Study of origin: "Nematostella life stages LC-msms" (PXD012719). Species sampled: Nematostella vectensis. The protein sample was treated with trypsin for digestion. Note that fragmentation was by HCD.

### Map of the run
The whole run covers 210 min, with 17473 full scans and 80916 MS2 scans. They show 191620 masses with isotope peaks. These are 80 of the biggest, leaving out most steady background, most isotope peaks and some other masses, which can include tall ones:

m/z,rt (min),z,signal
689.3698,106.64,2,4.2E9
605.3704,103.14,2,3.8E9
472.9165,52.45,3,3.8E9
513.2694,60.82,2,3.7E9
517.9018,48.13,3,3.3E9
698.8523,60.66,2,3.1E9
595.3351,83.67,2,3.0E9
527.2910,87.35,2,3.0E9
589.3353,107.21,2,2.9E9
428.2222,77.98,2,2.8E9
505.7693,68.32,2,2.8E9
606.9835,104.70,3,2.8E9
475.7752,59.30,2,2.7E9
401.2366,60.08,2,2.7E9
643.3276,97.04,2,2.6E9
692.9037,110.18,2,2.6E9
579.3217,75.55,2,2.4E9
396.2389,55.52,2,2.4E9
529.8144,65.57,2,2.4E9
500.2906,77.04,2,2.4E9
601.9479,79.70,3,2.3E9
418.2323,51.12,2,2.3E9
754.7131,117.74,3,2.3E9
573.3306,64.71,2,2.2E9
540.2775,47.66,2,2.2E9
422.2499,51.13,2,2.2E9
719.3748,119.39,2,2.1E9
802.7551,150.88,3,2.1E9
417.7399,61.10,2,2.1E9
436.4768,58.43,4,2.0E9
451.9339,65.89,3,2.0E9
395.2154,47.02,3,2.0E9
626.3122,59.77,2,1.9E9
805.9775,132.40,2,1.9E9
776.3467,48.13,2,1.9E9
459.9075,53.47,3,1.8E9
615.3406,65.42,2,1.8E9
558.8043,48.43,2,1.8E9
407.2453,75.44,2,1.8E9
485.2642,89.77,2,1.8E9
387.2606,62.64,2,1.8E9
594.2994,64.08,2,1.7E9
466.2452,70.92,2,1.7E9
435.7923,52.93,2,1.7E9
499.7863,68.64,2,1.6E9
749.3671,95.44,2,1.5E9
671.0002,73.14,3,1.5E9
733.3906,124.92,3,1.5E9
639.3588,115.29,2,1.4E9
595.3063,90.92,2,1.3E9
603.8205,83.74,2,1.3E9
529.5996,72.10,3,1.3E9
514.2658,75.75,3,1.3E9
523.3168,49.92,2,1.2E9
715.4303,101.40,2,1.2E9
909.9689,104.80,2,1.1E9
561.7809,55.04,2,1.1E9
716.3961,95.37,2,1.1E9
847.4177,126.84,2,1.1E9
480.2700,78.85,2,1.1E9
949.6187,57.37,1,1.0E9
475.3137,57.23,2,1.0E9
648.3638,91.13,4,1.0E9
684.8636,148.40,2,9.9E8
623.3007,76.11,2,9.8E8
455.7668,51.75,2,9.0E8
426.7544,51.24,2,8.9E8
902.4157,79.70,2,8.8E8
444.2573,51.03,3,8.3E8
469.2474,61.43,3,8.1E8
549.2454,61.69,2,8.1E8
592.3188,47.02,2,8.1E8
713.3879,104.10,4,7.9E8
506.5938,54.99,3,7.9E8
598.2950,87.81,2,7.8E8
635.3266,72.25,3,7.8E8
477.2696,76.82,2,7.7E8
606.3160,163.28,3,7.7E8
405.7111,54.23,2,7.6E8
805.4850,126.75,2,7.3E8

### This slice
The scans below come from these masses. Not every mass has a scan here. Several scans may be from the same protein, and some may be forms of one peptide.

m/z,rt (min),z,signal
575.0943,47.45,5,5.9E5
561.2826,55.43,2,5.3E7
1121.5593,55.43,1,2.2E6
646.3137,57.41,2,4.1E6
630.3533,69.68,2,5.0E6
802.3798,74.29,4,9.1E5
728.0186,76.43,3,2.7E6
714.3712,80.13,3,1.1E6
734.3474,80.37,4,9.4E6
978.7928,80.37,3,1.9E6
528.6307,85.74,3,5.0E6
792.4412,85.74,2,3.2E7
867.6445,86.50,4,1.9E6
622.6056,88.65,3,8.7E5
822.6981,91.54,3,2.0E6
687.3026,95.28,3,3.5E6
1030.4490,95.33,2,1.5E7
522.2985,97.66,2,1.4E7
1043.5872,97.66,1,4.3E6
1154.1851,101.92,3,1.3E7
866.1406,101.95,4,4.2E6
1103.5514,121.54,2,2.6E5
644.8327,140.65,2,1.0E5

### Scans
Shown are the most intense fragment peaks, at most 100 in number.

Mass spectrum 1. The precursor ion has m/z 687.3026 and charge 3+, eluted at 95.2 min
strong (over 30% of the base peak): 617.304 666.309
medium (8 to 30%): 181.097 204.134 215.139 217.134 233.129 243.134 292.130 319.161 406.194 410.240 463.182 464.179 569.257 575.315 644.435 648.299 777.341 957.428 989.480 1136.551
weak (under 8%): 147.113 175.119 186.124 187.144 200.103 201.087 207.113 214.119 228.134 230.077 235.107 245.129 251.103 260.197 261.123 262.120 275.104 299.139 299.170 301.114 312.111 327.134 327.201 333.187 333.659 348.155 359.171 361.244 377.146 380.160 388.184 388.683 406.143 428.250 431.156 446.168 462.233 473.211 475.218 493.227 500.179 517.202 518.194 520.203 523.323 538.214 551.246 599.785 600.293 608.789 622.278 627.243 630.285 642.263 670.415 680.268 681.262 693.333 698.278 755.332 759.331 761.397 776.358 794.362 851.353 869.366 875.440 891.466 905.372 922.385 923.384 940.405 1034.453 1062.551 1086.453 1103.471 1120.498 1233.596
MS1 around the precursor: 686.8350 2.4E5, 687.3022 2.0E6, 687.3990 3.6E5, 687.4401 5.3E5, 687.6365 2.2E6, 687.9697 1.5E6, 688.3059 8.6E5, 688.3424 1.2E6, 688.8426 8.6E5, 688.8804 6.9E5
Proposed sequence: LEYSFNDAYYQPYSDGK
Confidence in the match: near certain, 99%
Peak labels: 147.113 -> y(1) | 186.124 -> y(2)-H2O | 204.134 -> y(2) | 207.113 -> int(SF-CO) | 215.139 -> a(2) | 230.077 -> int(ND) | 233.129 -> int(PY-CO) | 235.107 -> int(SF) | 243.134 -> b(2) | 251.103 -> int(YS) | 261.123 -> int(PY) | 262.120 -> int(FN) | 292.130 -> int(YQ) | 299.139 -> int(YY-CO) | 301.114 -> int(NDA) | 319.161 -> y(3) | 327.134 -> int(YY) | 333.659 -> y(6)++ | 348.155 -> int(PYS) | 377.146 -> int(FND) | 388.184 -> b(3)-H2O | 388.683 -> y(7)-H2O++ | 406.194 -> b(3) | 463.182 -> int(PYSD) | 464.179 -> int(SFND) | 475.218 -> b(4)-H2O | 493.227 -> b(4) | 520.203 -> int(PYSDG) | 551.246 -> y(5)-H2O | 569.257 -> y(5) | 648.299 -> y(6)-H2O | 666.309 -> y(6) | 776.358 -> y(7)-H2O | 777.341 -> y(7)-NH3 | 794.362 -> y(7) | 851.353 -> b(7)-H2O | 869.366 -> b(7) | 922.385 -> b(8)-H2O | 923.384 -> b(8)-NH3 | 940.405 -> b(8) | 957.428 -> y(8) | 1103.471 -> b(9) | 1120.498 -> y(9)

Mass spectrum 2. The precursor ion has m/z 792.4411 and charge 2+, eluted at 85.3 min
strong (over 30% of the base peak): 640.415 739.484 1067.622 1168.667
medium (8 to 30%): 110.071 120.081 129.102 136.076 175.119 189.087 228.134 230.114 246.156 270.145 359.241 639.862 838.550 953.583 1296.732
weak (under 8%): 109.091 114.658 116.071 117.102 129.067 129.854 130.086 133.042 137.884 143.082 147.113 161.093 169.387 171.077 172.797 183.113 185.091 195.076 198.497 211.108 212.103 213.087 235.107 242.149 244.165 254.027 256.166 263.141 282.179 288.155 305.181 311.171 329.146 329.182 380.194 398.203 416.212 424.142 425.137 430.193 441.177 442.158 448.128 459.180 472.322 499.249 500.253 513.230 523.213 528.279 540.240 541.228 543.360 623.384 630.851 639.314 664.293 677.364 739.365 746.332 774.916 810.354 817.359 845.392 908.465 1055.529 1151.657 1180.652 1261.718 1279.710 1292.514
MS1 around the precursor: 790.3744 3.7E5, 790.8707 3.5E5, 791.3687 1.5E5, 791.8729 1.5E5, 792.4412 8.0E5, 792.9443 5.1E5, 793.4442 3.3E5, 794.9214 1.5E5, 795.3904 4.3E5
Proposed sequence: STVQTNDVVPAIIAR
Confidence in the match: near certain, 99%
Peak labels: 161.093 -> a(2) | 171.077 -> b(2)-H2O | 175.119 -> y(1) | 189.087 -> b(2) | 212.103 -> int(QT-H2O) | 228.134 -> int(VQ) | 230.114 -> int(QT) | 246.156 -> y(2) | 270.145 -> b(3)-H2O | 282.179 -> int(PAI) | 288.155 -> b(3) | 311.171 -> int(TVQ-H2O) | 329.146 -> int(NDV) | 329.182 -> int(TVQ) | 359.241 -> y(3) | 398.203 -> b(4)-H2O | 416.212 -> b(4) | 430.193 -> int(TNDV) | 472.322 -> y(4) | 499.249 -> b(5)-H2O | 543.360 -> y(5) | 623.384 -> y(6)-NH3 | 639.862 -> y(12)-H2O++ | 640.415 -> y(6) | 739.484 -> y(7) | 746.332 -> b(7) | 838.550 -> y(8) | 845.392 -> b(8) | 953.583 -> y(9) | 1067.622 -> y(10) | 1151.657 -> y(11)-NH3 | 1168.667 -> y(11) | 1279.710 -> y(12)-NH3 | 1296.732 -> y(12)

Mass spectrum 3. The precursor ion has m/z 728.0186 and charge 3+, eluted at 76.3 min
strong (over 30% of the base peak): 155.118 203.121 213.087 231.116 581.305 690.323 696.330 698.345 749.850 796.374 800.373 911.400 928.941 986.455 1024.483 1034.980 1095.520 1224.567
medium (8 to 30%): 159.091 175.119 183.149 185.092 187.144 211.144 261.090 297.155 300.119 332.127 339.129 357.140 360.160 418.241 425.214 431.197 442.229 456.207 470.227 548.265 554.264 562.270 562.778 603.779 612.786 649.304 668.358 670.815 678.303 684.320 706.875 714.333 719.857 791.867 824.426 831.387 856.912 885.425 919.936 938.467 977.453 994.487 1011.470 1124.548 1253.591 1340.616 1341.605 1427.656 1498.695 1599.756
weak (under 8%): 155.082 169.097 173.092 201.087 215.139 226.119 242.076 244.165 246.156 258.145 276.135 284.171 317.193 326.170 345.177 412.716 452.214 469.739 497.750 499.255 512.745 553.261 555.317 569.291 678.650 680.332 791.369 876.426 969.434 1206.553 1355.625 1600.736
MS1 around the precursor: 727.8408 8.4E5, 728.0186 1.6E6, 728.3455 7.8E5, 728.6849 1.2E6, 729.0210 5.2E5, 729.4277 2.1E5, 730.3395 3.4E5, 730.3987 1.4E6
Proposed sequence: IPDSGLTASSEWNKDYTAAR
Confidence in the match: near certain, 99%
Peak labels: 155.082 -> int(TA-H2O) | 159.091 -> immonium W | 173.092 -> int(TA) | 175.119 -> y(1) | 183.149 -> a(2) | 185.092 -> int(PD-CO) | 187.144 -> int(LT-CO) | 211.144 -> b(2) | 213.087 -> int(PD) | 215.139 -> int(LT) | 246.156 -> y(2) | 258.145 -> int(SGL) | 300.119 -> int(PDS) | 317.193 -> y(3) | 326.170 -> b(3) | 357.140 -> int(PDSG) | 412.716 -> y(7)++ | 418.241 -> y(4) | 442.229 -> a(5) | 452.214 -> b(5)-H2O | 469.739 -> y(8)++ | 470.227 -> b(5) | 554.264 -> y(9)-NH3++ | 562.778 -> y(9)++ | 581.305 -> y(5) | 670.815 -> y(11)++ | 690.323 -> y(19)+++ | 696.330 -> y(6) | 714.333 -> y(12)++ | 749.850 -> y(13)++ | 791.369 -> y(14)-H2O++ | 791.867 -> y(14)-NH3++ | 800.373 -> y(14)++ | 824.426 -> y(7) | 856.912 -> y(15)++ | 876.426 -> y(16)-H2O++ | 885.425 -> y(16)++ | 919.936 -> y(17)-H2O++ | 928.941 -> y(17)++ | 938.467 -> y(8) | 977.453 -> y(18)-H2O++ | 986.455 -> y(18)++ | 1034.980 -> y(19)++ | 1124.548 -> y(9) | 1253.591 -> y(10) | 1340.616 -> y(11) | 1341.605 -> b(13)-NH3 | 1427.656 -> y(12) | 1498.695 -> y(13)

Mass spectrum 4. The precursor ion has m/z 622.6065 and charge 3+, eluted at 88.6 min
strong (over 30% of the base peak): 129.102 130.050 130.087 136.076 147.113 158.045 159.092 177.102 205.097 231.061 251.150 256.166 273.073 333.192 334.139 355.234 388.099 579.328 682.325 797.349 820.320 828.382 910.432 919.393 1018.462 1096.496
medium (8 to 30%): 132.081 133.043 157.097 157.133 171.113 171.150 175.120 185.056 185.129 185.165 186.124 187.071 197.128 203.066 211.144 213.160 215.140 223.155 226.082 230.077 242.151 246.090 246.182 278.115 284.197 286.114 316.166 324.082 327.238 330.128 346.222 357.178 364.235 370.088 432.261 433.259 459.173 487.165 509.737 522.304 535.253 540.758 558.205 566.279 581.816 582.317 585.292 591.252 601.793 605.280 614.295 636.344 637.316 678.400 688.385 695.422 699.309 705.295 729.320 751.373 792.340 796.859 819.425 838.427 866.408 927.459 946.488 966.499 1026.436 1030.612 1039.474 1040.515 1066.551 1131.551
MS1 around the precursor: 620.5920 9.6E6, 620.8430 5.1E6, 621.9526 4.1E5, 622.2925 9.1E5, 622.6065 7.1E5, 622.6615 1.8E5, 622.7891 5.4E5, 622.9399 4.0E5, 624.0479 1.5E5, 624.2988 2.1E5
Proposed sequence: not identified

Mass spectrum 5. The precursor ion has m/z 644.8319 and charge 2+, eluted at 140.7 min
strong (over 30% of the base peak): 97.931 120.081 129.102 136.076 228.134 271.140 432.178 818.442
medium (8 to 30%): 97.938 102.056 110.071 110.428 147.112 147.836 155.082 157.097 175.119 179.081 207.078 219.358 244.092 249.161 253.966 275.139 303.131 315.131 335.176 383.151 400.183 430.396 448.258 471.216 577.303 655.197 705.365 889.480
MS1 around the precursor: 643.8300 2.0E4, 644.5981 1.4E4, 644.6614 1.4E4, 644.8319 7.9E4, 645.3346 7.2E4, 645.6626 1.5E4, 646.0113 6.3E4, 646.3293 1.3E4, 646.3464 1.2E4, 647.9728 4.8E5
Proposed sequence: unassigned

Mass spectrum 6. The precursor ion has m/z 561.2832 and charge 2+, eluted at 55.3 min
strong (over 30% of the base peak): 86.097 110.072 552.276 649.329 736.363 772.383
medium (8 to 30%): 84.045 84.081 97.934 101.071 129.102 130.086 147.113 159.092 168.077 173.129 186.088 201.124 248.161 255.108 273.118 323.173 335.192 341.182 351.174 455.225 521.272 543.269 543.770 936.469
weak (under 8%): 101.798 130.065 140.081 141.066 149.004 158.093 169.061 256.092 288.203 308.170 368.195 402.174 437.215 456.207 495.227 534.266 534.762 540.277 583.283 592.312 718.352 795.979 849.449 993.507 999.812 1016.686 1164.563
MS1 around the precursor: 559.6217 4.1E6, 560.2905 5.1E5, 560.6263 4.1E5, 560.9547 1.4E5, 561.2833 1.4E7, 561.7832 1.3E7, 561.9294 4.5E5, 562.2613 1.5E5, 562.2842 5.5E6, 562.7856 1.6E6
Proposed sequence: QGSLSGAWSTK
Confidence in the match: near certain, 99%
Peak labels: 84.045 -> immonium Q-NH3 | 84.081 -> immonium K-NH3 | 86.097 -> immonium L/I | 101.071 -> a(1) | 129.102 -> y(1)-H2O | 130.086 -> y(1)-NH3 | 147.113 -> y(1) | 158.093 -> a(2) | 159.092 -> immonium W | 168.077 -> b(2)-H2O | 169.061 -> b(2)-NH3 | 173.129 -> int(SL-CO) | 186.088 -> b(2) | 201.124 -> int(SL) | 248.161 -> y(2) | 255.108 -> b(3)-H2O | 256.092 -> b(3)-NH3 | 273.118 -> b(3) | 335.192 -> y(3) | 368.195 -> b(4)-H2O | 402.174 -> int(SGAW) | 455.225 -> b(5)-H2O | 456.207 -> b(5)-NH3 | 521.272 -> y(4) | 552.276 -> precursor-H2O++ | 583.283 -> b(7)-H2O | 592.312 -> y(5) | 649.329 -> y(6) | 718.352 -> y(7)-H2O | 736.363 -> y(7) | 849.449 -> y(8) | 936.469 -> y(9) | 993.507 -> y(10)

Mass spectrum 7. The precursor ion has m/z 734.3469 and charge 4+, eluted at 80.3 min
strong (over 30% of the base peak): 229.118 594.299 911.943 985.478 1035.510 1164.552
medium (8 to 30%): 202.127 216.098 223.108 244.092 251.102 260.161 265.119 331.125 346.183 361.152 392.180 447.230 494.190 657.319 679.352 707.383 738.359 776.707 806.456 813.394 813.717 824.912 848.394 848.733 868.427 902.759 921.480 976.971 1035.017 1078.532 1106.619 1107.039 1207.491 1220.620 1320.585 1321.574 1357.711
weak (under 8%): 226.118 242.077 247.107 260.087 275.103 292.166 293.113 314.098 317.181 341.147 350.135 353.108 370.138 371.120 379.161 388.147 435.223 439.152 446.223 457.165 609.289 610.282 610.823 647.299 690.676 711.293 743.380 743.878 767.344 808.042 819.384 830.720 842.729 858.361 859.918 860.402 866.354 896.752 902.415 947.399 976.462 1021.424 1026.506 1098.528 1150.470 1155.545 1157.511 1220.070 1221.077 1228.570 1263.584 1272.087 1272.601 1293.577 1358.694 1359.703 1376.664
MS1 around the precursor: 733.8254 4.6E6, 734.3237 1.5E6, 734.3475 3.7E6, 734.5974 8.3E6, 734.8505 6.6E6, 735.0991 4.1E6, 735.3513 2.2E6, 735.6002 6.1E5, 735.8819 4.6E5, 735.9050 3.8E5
Proposed sequence: VEYSQDGSVFSSYQHNGKDVIFTGNR
Confidence in the match: near certain, 99%
Peak labels: 216.098 -> int(SQ) | 223.108 -> int(YS-CO) | 229.118 -> b(2) | 242.077 -> int(DGS-H2O) | 244.092 -> int(QD) | 251.102 -> int(YS) | 260.087 -> int(DGS) | 265.119 -> int(EY-CO) | 275.103 -> int(EY-H2O) | 293.113 -> int(EY) | 331.125 -> int(SQD) | 346.183 -> y(3) | 361.152 -> int(YSQ-H2O) | 379.161 -> int(YSQ) | 388.147 -> int(SQDG) | 392.180 -> b(3) | 447.230 -> y(4) | 494.190 -> int(YSQD) | 594.299 -> y(5) | 610.823 -> y(11)++ | 657.319 -> y(17)+++ | 679.352 -> y(12)++ | 707.383 -> y(6) | 738.359 -> y(20)+++ | 743.380 -> y(13)++ | 743.878 -> y(13)++ M+1 | 776.707 -> y(21)+++ | 806.456 -> y(7) | 819.384 -> y(22)+++ | 824.912 -> y(14)++ | 848.394 -> y(23)+++ | 848.733 -> y(23)+++ M+1 | 859.918 -> y(15)-NH3++ | 866.354 -> b(8) | 868.427 -> y(15)++ | 902.759 -> y(24)+++ | 911.943 -> y(16)++ | 921.480 -> y(8) | 947.399 -> b(9)-H2O | 976.462 -> y(17)-H2O++ | 976.971 -> y(17)-NH3++ | 985.478 -> y(17)++ | 1026.506 -> y(18)-NH3++ | 1035.017 -> y(18)++ | 1035.510 -> y(18)++ M+1 | 1078.532 -> y(19)++ | 1098.528 -> y(20)-NH3++ | 1107.039 -> y(20)++ | 1155.545 -> y(21)-H2O++ | 1164.552 -> y(21)++ | 1220.070 -> y(22)-NH3++ | 1220.620 -> y(11) | 1228.570 -> y(22)++ | 1263.584 -> y(23)-NH3++ | 1272.087 -> y(23)++ | 1357.711 -> y(12)

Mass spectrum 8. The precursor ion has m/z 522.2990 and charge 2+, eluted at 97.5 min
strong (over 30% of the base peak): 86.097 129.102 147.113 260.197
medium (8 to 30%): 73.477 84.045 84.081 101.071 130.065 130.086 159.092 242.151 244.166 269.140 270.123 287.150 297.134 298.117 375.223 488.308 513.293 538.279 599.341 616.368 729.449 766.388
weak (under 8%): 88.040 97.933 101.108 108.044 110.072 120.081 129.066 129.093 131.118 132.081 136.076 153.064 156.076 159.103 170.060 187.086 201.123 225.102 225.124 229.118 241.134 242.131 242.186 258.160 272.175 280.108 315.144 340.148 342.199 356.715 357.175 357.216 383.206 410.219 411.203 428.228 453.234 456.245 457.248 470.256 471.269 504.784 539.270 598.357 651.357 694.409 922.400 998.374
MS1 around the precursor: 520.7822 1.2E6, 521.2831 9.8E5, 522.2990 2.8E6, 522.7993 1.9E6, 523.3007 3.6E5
Proposed sequence: QWLQLDLK
Confidence in the match: near certain, 99%
Peak labels: 84.045 -> immonium Q-NH3 | 84.081 -> immonium K-NH3 | 86.097 -> immonium L/I | 88.040 -> immonium D | 101.071 -> a(1) | 101.108 -> immonium K | 129.102 -> y(1)-H2O | 130.086 -> y(1)-NH3 | 147.113 -> y(1) | 159.092 -> immonium W | 201.123 -> int(LD-CO) | 229.118 -> int(LD) | 242.151 -> int(LQ) | 242.186 -> y(2)-H2O | 260.197 -> y(2) | 287.150 -> a(2) | 297.134 -> b(2)-H2O | 298.117 -> b(2)-NH3 | 315.144 -> b(2) | 342.199 -> int(LDL) | 356.715 -> y(6)-NH3++ | 357.175 -> int(QLD) | 357.216 -> y(3)-H2O | 375.223 -> y(3) | 410.219 -> b(3)-H2O | 411.203 -> b(3)-NH3 | 428.228 -> b(3) | 470.256 -> int(LQLD) | 488.308 -> y(4) | 513.293 -> precursor-H2O++ | 538.279 -> b(4)-H2O | 598.357 -> y(5)-H2O | 599.341 -> y(5)-NH3 | 616.368 -> y(5) | 651.357 -> b(5)-H2O | 729.449 -> y(6) | 766.388 -> b(6)-H2O

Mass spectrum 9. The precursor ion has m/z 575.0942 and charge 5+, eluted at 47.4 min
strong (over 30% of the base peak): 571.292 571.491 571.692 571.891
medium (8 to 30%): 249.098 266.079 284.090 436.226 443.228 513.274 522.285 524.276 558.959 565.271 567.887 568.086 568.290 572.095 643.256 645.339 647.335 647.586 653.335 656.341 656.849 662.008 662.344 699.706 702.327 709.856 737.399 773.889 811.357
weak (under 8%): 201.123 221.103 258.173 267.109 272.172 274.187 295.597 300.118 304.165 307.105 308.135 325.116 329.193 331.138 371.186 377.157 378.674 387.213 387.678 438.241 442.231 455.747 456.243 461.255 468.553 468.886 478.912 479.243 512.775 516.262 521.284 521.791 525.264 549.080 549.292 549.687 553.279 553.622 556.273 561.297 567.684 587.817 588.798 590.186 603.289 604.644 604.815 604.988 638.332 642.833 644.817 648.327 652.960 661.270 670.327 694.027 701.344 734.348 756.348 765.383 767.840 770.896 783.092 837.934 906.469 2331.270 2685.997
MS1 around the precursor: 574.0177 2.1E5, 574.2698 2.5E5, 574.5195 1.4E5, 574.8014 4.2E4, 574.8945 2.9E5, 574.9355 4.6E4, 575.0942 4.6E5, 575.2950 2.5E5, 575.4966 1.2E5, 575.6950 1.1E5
Proposed sequence: EHQEHLIATHKQEIEHHEEAIRR via the M+1 peak
Confidence in the match: near certain, 99%
Peak labels: 249.098 -> b(2)-H2O | 258.173 -> y(4)++ | 267.109 -> b(2) | 304.165 -> y(7)+++ | 331.138 -> b(5)++ | 377.157 -> b(3)-H2O | 378.674 -> b(6)-H2O++ | 387.213 -> y(6)++ | 387.678 -> b(6)++ | 442.231 -> b(11)+++ | 455.747 -> y(7)++ | 516.262 -> y(12)+++ | 524.276 -> y(8)++ | 558.959 -> y(13)+++ | 571.292 -> precursor-H2O^5 | 571.491 -> precursor-NH3^5 | 571.692 -> precursor-NH3^5 M+1 | 571.891 -> precursor-NH3^5 M+2 | 572.095 -> precursor-NH3^5 M+3 | 588.798 -> y(9)++ | 604.644 -> y(14)+++ | 638.332 -> y(15)+++ | 643.256 -> b(5)-H2O | 645.339 -> y(10)++ | 661.270 -> b(5) | 662.008 -> y(16)+++ | 662.344 -> y(16)+++ M+1 | 699.706 -> y(17)+++ | 701.344 -> y(11)-NH3++ | 709.856 -> y(11)++ | 737.399 -> y(18)+++ | 756.348 -> b(6)-H2O | 765.383 -> y(12)-NH3++ | 773.889 -> y(12)++ | 783.092 -> y(19)+++ | 837.934 -> y(13)++ | 906.469 -> y(14)++

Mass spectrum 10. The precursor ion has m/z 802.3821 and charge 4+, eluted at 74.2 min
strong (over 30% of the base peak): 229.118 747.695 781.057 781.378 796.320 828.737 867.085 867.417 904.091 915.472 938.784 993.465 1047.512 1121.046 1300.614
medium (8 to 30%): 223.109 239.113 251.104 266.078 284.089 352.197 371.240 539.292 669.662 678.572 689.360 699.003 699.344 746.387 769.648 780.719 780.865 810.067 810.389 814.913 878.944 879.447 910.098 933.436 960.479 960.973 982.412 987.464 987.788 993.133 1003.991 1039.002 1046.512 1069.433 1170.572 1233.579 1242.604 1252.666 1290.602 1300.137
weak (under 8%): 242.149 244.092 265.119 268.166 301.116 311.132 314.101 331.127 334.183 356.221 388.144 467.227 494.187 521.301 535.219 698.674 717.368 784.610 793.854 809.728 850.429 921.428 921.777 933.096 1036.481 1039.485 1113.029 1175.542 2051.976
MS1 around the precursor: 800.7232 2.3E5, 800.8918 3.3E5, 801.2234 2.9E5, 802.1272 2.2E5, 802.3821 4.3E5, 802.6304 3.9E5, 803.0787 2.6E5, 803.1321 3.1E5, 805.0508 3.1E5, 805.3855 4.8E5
Proposed sequence: VEYSQDGSVFSSYQHNGKDVIFTGNRDR via the M+1 peak
Confidence in the match: near certain, 98%
Peak labels: 229.118 -> b(2) | 301.116 -> int(QDG) | 331.127 -> int(SQD) | 388.144 -> int(SQDG) | 494.187 -> int(YSQD) | 539.292 -> y(9)++ | 669.662 -> y(17)+++ | 689.360 -> y(12)++ | 698.674 -> y(18)+++ | 699.003 -> y(18)+++ M+1 | 746.387 -> y(13)++ | 747.695 -> y(19)+++ | 780.719 -> y(20)+++ | 781.057 -> y(20)+++ M+1 | 809.728 -> y(21)+++ | 810.067 -> y(21)+++ M+1 | 814.913 -> y(14)++ | 828.737 -> y(22)+++ | 867.085 -> y(23)+++ | 867.417 -> y(23)+++ M+1 | 878.944 -> y(15)++ | 879.447 -> y(15)++ M+1 | 938.784 -> y(25)+++ | 960.479 -> y(16)++ | 960.973 -> y(16)++ M+1 | 993.133 -> y(26)+++ | 993.465 -> y(26)+++ M+1 | 1003.991 -> y(17)++ | 1039.002 -> y(18)-NH3++ | 1047.512 -> y(18)++ | 1121.046 -> y(19)++ | 1170.572 -> y(20)++ | 1242.604 -> y(22)++

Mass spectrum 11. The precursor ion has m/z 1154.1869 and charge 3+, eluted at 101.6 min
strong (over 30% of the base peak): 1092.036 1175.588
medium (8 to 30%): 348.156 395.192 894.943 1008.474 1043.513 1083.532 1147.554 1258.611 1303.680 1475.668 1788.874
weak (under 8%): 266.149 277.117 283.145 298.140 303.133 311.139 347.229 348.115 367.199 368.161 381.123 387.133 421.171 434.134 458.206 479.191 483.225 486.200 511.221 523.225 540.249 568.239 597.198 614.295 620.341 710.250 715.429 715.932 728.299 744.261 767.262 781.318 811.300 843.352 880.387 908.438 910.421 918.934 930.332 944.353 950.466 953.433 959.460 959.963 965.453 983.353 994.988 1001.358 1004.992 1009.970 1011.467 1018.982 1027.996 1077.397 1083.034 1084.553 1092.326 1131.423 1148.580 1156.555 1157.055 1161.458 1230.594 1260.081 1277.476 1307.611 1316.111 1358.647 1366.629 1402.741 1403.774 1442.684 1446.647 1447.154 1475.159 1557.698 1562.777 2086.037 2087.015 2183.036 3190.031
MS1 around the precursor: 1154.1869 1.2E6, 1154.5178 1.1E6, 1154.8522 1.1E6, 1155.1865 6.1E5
Proposed sequence: AEFYGC[Carbamidomethyl]TDGFEPPAEPEC[Carbamidomethyl]VKPLGC[Carbamidomethyl]QC[Carbamidomethyl]LSIK via the M+1 peak
Confidence in the match: near certain, 99%
Peak labels: 266.149 -> int(PPA) | 277.117 -> int(EF) | 283.145 -> int(FY-CO) | 298.140 -> int(PAE) | 311.139 -> int(FY) | 347.229 -> y(3) | 348.156 -> b(3) | 368.161 -> int(FYG) | 381.123 -> int(YGC[Carbamidomethyl]) | 387.133 -> int(PEC[Carbamidomethyl]) | 395.192 -> int(EPPA) | 421.171 -> int(TDGF) | 434.134 -> int(GC[Carbamidomethyl]TD) | 483.225 -> y(8)++ | 486.200 -> int(PEC[Carbamidomethyl]V) | 511.221 -> b(4) | 568.239 -> b(5) | 614.295 -> int(PEC[Carbamidomethyl]VK) | 620.341 -> y(5) | 710.250 -> b(6)-H2O | 811.300 -> b(7)-H2O | 894.943 -> y(15)++ | 908.438 -> y(7) | 944.353 -> b(8) | 950.466 -> y(16)-H2O++ | 959.460 -> y(16)++ | 959.963 -> y(16)++ M+1 | 965.453 -> y(8) | 983.353 -> b(9)-H2O | 994.988 -> y(17)++ | 1001.358 -> b(9) | 1043.513 -> y(18)++ | 1083.034 -> y(19)-H2O++ | 1083.532 -> y(19)-NH3++ | 1092.036 -> y(19)++ | 1147.554 -> y(20)-H2O++ | 1156.555 -> y(20)++ | 1157.055 -> y(20)++ M+1 | 1175.588 -> y(10) | 1258.611 -> y(22)++ | 1277.476 -> b(11) | 1303.680 -> y(11) | 1307.611 -> y(23)-NH3++ | 1316.111 -> y(23)++ | 1366.629 -> y(24)++ | 1402.741 -> y(12) | 1446.647 -> y(25)++ | 1447.154 -> y(25)++ M+1 | 1475.159 -> y(26)++ | 1475.668 -> y(26)++ M+1 | 1562.777 -> y(13) | 1788.874 -> y(15) | 2086.037 -> y(18) | 2183.036 -> y(19)

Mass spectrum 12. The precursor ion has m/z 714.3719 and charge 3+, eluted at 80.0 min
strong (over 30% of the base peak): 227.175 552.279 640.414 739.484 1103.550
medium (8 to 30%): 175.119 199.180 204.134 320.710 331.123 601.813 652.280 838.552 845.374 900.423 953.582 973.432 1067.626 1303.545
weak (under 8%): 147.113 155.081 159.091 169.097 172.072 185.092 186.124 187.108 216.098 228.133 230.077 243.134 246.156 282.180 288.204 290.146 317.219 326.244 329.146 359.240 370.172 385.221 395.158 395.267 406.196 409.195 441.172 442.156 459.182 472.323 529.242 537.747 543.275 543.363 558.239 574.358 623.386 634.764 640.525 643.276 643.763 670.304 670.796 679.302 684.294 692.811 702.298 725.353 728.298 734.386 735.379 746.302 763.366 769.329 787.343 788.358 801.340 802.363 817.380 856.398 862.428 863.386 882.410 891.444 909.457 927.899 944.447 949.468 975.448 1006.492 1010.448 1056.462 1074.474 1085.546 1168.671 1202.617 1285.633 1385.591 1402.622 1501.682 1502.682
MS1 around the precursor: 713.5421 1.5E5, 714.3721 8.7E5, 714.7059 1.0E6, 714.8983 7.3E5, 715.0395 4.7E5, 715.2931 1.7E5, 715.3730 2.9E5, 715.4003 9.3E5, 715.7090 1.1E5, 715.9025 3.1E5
Compared with scan 2, the neutral mass is about 557.23 Da heavier. Shared peaks include scan 2's y(4), y(5), y(6), y(7), y(8), y(9), y(10) and y(11). Shifted by that mass: scan 2's b(2) to 746.302 (b(7) here), b(3) to 845.374 (b(8) here), b(4) to 973.432 (b(9) here), b(7) to 1303.545 (b(12) here), b(8) to 1402.622 (b(13) here).
Proposed sequence: GNDDRSTVQTNDVVPAIIAR
Confidence in the match: near certain, 99%
Peak labels: 169.097 -> int(PA) | 172.072 -> b(2) | 175.119 -> y(1) | 199.180 -> int(II-CO) | 216.098 -> int(TN) | 227.175 -> int(II) | 228.133 -> int(VQ) | 230.077 -> int(ND) | 246.156 -> y(2) | 282.180 -> int(PAI) | 320.710 -> y(6)++ | 329.146 -> int(NDV) | 331.123 -> int(TND) | 359.240 -> y(3) | 395.267 -> int(PAII) | 459.182 -> int(QTND) | 472.323 -> y(4) | 537.747 -> b(10)++ | 543.363 -> y(5) | 623.386 -> y(6)-NH3 | 640.414 -> y(6) | 643.276 -> b(12)-H2O++ | 643.763 -> b(12)-NH3++ | 652.280 -> b(12)++ | 692.811 -> b(13)-H2O++ | 728.298 -> b(7)-H2O | 739.484 -> y(7) | 746.302 -> b(7) | 817.380 -> a(8) | 838.552 -> y(8) | 845.374 -> b(8) | 953.582 -> y(9) | 973.432 -> b(9) | 1056.462 -> b(10)-H2O | 1067.626 -> y(10) | 1074.474 -> b(10) | 1168.671 -> y(11) | 1303.545 -> b(12) | 1385.591 -> b(13)-NH3 | 1402.622 -> b(13) | 1501.682 -> b(14) | 1502.682 -> b(14) M+1

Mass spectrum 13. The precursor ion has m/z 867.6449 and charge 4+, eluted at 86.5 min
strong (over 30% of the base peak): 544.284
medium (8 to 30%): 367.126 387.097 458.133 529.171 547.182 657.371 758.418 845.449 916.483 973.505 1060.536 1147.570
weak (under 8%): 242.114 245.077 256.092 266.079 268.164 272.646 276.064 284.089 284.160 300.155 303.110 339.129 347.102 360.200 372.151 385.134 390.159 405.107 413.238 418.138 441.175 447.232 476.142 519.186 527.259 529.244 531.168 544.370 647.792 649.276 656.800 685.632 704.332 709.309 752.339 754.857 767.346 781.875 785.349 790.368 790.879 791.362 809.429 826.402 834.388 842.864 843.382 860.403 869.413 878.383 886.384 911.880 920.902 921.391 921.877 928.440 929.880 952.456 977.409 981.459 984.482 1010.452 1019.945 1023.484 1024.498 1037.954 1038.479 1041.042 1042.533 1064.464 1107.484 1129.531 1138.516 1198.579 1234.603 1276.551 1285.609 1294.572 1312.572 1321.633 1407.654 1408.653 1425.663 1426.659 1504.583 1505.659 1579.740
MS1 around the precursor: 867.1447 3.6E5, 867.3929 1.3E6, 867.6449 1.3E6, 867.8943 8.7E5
Proposed sequence: EDC[Carbamidomethyl]AAPLGMTDHSIADSSITASSSSGASTLPSQGR via the M+3 peak
Confidence in the match: near certain, 99%
Peak labels: 245.077 -> b(2) | 268.164 -> int(PLG) | 272.646 -> y(5)++ | 276.064 -> int(DC[Carbamidomethyl]) | 300.155 -> int(IAD) | 303.110 -> int(C[Carbamidomethyl]AA) | 347.102 -> int(DC[Carbamidomethyl]A) | 360.200 -> y(3) | 387.097 -> b(3)-H2O | 405.107 -> b(3) | 418.138 -> int(DC[Carbamidomethyl]AA) | 441.175 -> int(TDHS) | 447.232 -> y(4) | 458.133 -> b(4)-H2O | 476.142 -> b(4) | 519.186 -> a(5) | 527.259 -> y(5)-NH3 | 529.171 -> b(5)-H2O | 544.284 -> y(5) | 547.182 -> b(5) | 657.371 -> y(6) | 758.418 -> y(7) | 845.449 -> y(8) | 916.483 -> y(9) | 929.880 -> b(18)++ | 973.505 -> y(10) | 977.409 -> b(19)-H2O++ | 1042.533 -> y(11)-H2O | 1060.536 -> y(11) | 1147.570 -> y(12) | 1234.603 -> y(13) | 1321.633 -> y(14)

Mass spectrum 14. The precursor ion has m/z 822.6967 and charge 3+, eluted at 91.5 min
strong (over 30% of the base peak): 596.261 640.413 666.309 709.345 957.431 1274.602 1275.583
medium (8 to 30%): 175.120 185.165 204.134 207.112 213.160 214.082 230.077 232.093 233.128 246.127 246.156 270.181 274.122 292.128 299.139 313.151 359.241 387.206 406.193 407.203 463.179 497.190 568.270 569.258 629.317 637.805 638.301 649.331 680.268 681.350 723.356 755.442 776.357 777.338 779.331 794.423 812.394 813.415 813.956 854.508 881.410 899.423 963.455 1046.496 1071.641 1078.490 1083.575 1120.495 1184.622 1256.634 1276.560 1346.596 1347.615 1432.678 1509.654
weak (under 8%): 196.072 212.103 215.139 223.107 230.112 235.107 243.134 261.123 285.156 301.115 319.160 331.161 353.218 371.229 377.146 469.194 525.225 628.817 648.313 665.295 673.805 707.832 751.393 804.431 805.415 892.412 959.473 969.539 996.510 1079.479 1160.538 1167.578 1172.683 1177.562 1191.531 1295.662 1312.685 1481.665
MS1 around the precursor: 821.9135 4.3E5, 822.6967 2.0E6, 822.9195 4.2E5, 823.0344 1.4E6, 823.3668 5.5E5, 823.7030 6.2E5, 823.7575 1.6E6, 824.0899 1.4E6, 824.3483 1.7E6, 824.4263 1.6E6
Against scan 1, this peptide measures about 406.18 Da heavier. Recurring here: that scan's y(2), y(3), y(5), y(6), y(8) and y(9). Moved by the same mass: that scan's b(2) to 649.331 (b(5) here), b(3) to 812.394 (b(6) here), b(4) to 899.423 (b(7) here), b(8) to 1346.596 (b(11) here), b(9) to 1509.654 (b(12) here).
Proposed sequence: SYRLEYSFNDAYYQPYSDGK
Confidence in the match: very likely, 90%
Peak labels: 204.134 -> y(2) | 223.107 -> a(2) | 301.115 -> int(NDA) | 319.160 -> y(3) | 377.146 -> int(FND) | 406.193 -> y(4) | 407.203 -> b(3) | 463.179 -> int(PYSD) | 569.258 -> y(5) | 649.331 -> b(5) | 665.295 -> b(11)-NH3++ | 666.309 -> y(6) | 673.805 -> b(11)++ | 776.357 -> y(7)-H2O | 777.338 -> y(7)-NH3 | 812.394 -> b(6) | 881.410 -> b(7)-H2O | 899.423 -> b(7) | 957.431 -> y(8) | 1046.496 -> b(8) | 1120.495 -> y(9) | 1160.538 -> b(9) | 1191.531 -> y(10) | 1346.596 -> b(11) | 1481.665 -> a(12) | 1509.654 -> b(12)

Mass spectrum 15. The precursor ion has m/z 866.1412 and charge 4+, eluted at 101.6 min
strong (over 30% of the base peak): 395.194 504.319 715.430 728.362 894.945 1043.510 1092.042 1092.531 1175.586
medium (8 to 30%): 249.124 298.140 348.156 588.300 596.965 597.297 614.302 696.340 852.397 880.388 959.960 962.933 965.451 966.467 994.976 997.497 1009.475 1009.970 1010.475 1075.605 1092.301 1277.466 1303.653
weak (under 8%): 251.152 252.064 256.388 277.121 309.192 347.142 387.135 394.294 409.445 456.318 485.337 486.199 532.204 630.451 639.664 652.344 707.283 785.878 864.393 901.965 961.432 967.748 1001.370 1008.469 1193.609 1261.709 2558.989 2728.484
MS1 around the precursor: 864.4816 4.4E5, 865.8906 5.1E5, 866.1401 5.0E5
Proposed sequence: AEFYGC[Carbamidomethyl]TDGFEPPAEPEC[Carbamidomethyl]VKPLGC[Carbamidomethyl]QC[Carbamidomethyl]LSIK via the M+2 peak
Confidence in the match: very likely, 90%
Peak labels: 249.124 -> int(EF-CO) | 277.121 -> int(EF) | 298.140 -> int(PAE) | 348.156 -> b(3) | 387.135 -> int(PEC[Carbamidomethyl]) | 395.194 -> int(EPPA) | 486.199 -> int(PEC[Carbamidomethyl]V) | 588.300 -> y(10)++ | 596.965 -> y(15)+++ | 597.297 -> y(15)+++ M+1 | 652.344 -> y(11)++ | 728.362 -> y(19)+++ | 894.945 -> y(15)++ | 965.451 -> y(8) | 994.976 -> y(17)++ | 1001.370 -> b(9) | 1043.510 -> y(18)++ | 1092.042 -> y(19)++ | 1175.586 -> y(10) | 1277.466 -> b(11)

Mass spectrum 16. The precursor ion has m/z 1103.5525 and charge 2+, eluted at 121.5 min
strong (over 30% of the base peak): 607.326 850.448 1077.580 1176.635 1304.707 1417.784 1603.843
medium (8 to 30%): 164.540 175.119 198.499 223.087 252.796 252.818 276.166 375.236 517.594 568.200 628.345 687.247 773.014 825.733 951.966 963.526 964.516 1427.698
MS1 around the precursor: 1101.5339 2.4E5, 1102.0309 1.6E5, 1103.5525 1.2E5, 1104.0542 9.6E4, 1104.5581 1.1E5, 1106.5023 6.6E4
Proposed sequence: TNDGSQWLQVNLGSVTMVTR
Confidence in the match: near certain, 99%
Peak labels: 175.119 -> y(1) | 276.166 -> y(2) | 375.236 -> y(3) | 607.326 -> y(5) | 850.448 -> y(8) | 963.526 -> y(9) | 1077.580 -> y(10) | 1176.635 -> y(11) | 1304.707 -> y(12) | 1417.784 -> y(13) | 1603.843 -> y(14)

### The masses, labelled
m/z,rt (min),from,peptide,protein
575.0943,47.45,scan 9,EHQEHLIATHKQEIEHHEEAIRR via the M+1 peak,ATP synthase F1 subunit epsilon (A7SS84)
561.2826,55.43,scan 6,QGSLSGAWSTK,F5/8 type C domain-containing protein (A7SSH2)
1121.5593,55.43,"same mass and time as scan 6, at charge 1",QGSLSGAWSTK,F5/8 type C domain-containing protein (A7SSH2)
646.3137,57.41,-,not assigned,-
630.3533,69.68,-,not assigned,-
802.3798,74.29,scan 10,VEYSQDGSVFSSYQHNGKDVIFTGNRDR via the M+1 peak,F5/8 type C domain-containing protein (A7SSH2)
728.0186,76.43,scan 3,IPDSGLTASSEWNKDYTAAR,F5/8 type C domain-containing protein (A7SSH2)
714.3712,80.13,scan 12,GNDDRSTVQTNDVVPAIIAR,F5/8 type C domain-containing protein (A7SSH2)
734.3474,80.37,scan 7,VEYSQDGSVFSSYQHNGKDVIFTGNR,F5/8 type C domain-containing protein (A7SSH2)
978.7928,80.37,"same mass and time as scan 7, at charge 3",VEYSQDGSVFSSYQHNGKDVIFTGNR,F5/8 type C domain-containing protein (A7SSH2)
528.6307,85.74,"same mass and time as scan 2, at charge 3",STVQTNDVVPAIIAR,F5/8 type C domain-containing protein (A7SSH2)
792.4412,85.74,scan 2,STVQTNDVVPAIIAR,F5/8 type C domain-containing protein (A7SSH2)
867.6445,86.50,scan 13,EDC[Carbamidomethyl]AAPLGMTDHSIADSSITASSSSGASTLPSQGR via the M+3 peak,F5/8 type C domain-containing protein (A7SSH2)
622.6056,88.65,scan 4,not assigned,-
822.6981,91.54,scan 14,SYRLEYSFNDAYYQPYSDGK,F5/8 type C domain-containing protein (A7SSH2)
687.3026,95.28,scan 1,LEYSFNDAYYQPYSDGK,F5/8 type C domain-containing protein (A7SSH2)
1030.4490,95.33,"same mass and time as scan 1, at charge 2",LEYSFNDAYYQPYSDGK,F5/8 type C domain-containing protein (A7SSH2)
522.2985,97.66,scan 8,QWLQLDLK,F5/8 type C domain-containing protein (A7SSH2)
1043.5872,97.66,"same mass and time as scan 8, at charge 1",QWLQLDLK,F5/8 type C domain-containing protein (A7SSH2)
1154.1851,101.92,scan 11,AEFYGC[Carbamidomethyl]TDGFEPPAEPEC[Carbamidomethyl]VKPLGC[Carbamidomethyl]QC[Carbamidomethyl]LSIK via the M+1 peak,F5/8 type C domain-containing protein (A7SSH2)
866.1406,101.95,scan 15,AEFYGC[Carbamidomethyl]TDGFEPPAEPEC[Carbamidomethyl]VKPLGC[Carbamidomethyl]QC[Carbamidomethyl]LSIK via the M+2 peak,F5/8 type C domain-containing protein (A7SSH2)
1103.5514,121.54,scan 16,TNDGSQWLQVNLGSVTMVTR,F5/8 type C domain-containing protein (A7SSH2)
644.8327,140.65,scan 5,not assigned,-

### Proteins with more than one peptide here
- Scans 1, 2, 3, 6, 7, 8, 10, 11, 12, 13, 14, 15 and 16: 12 peptides of F5/8 type C domain-containing protein (NEMVEDRAFT_v1g129973, A7SSH2). These scans cover residues 3-22, 50-84, 135-154, 230-249, 257-287, 360-389, 431-438 and 463-490 of its 527 residues.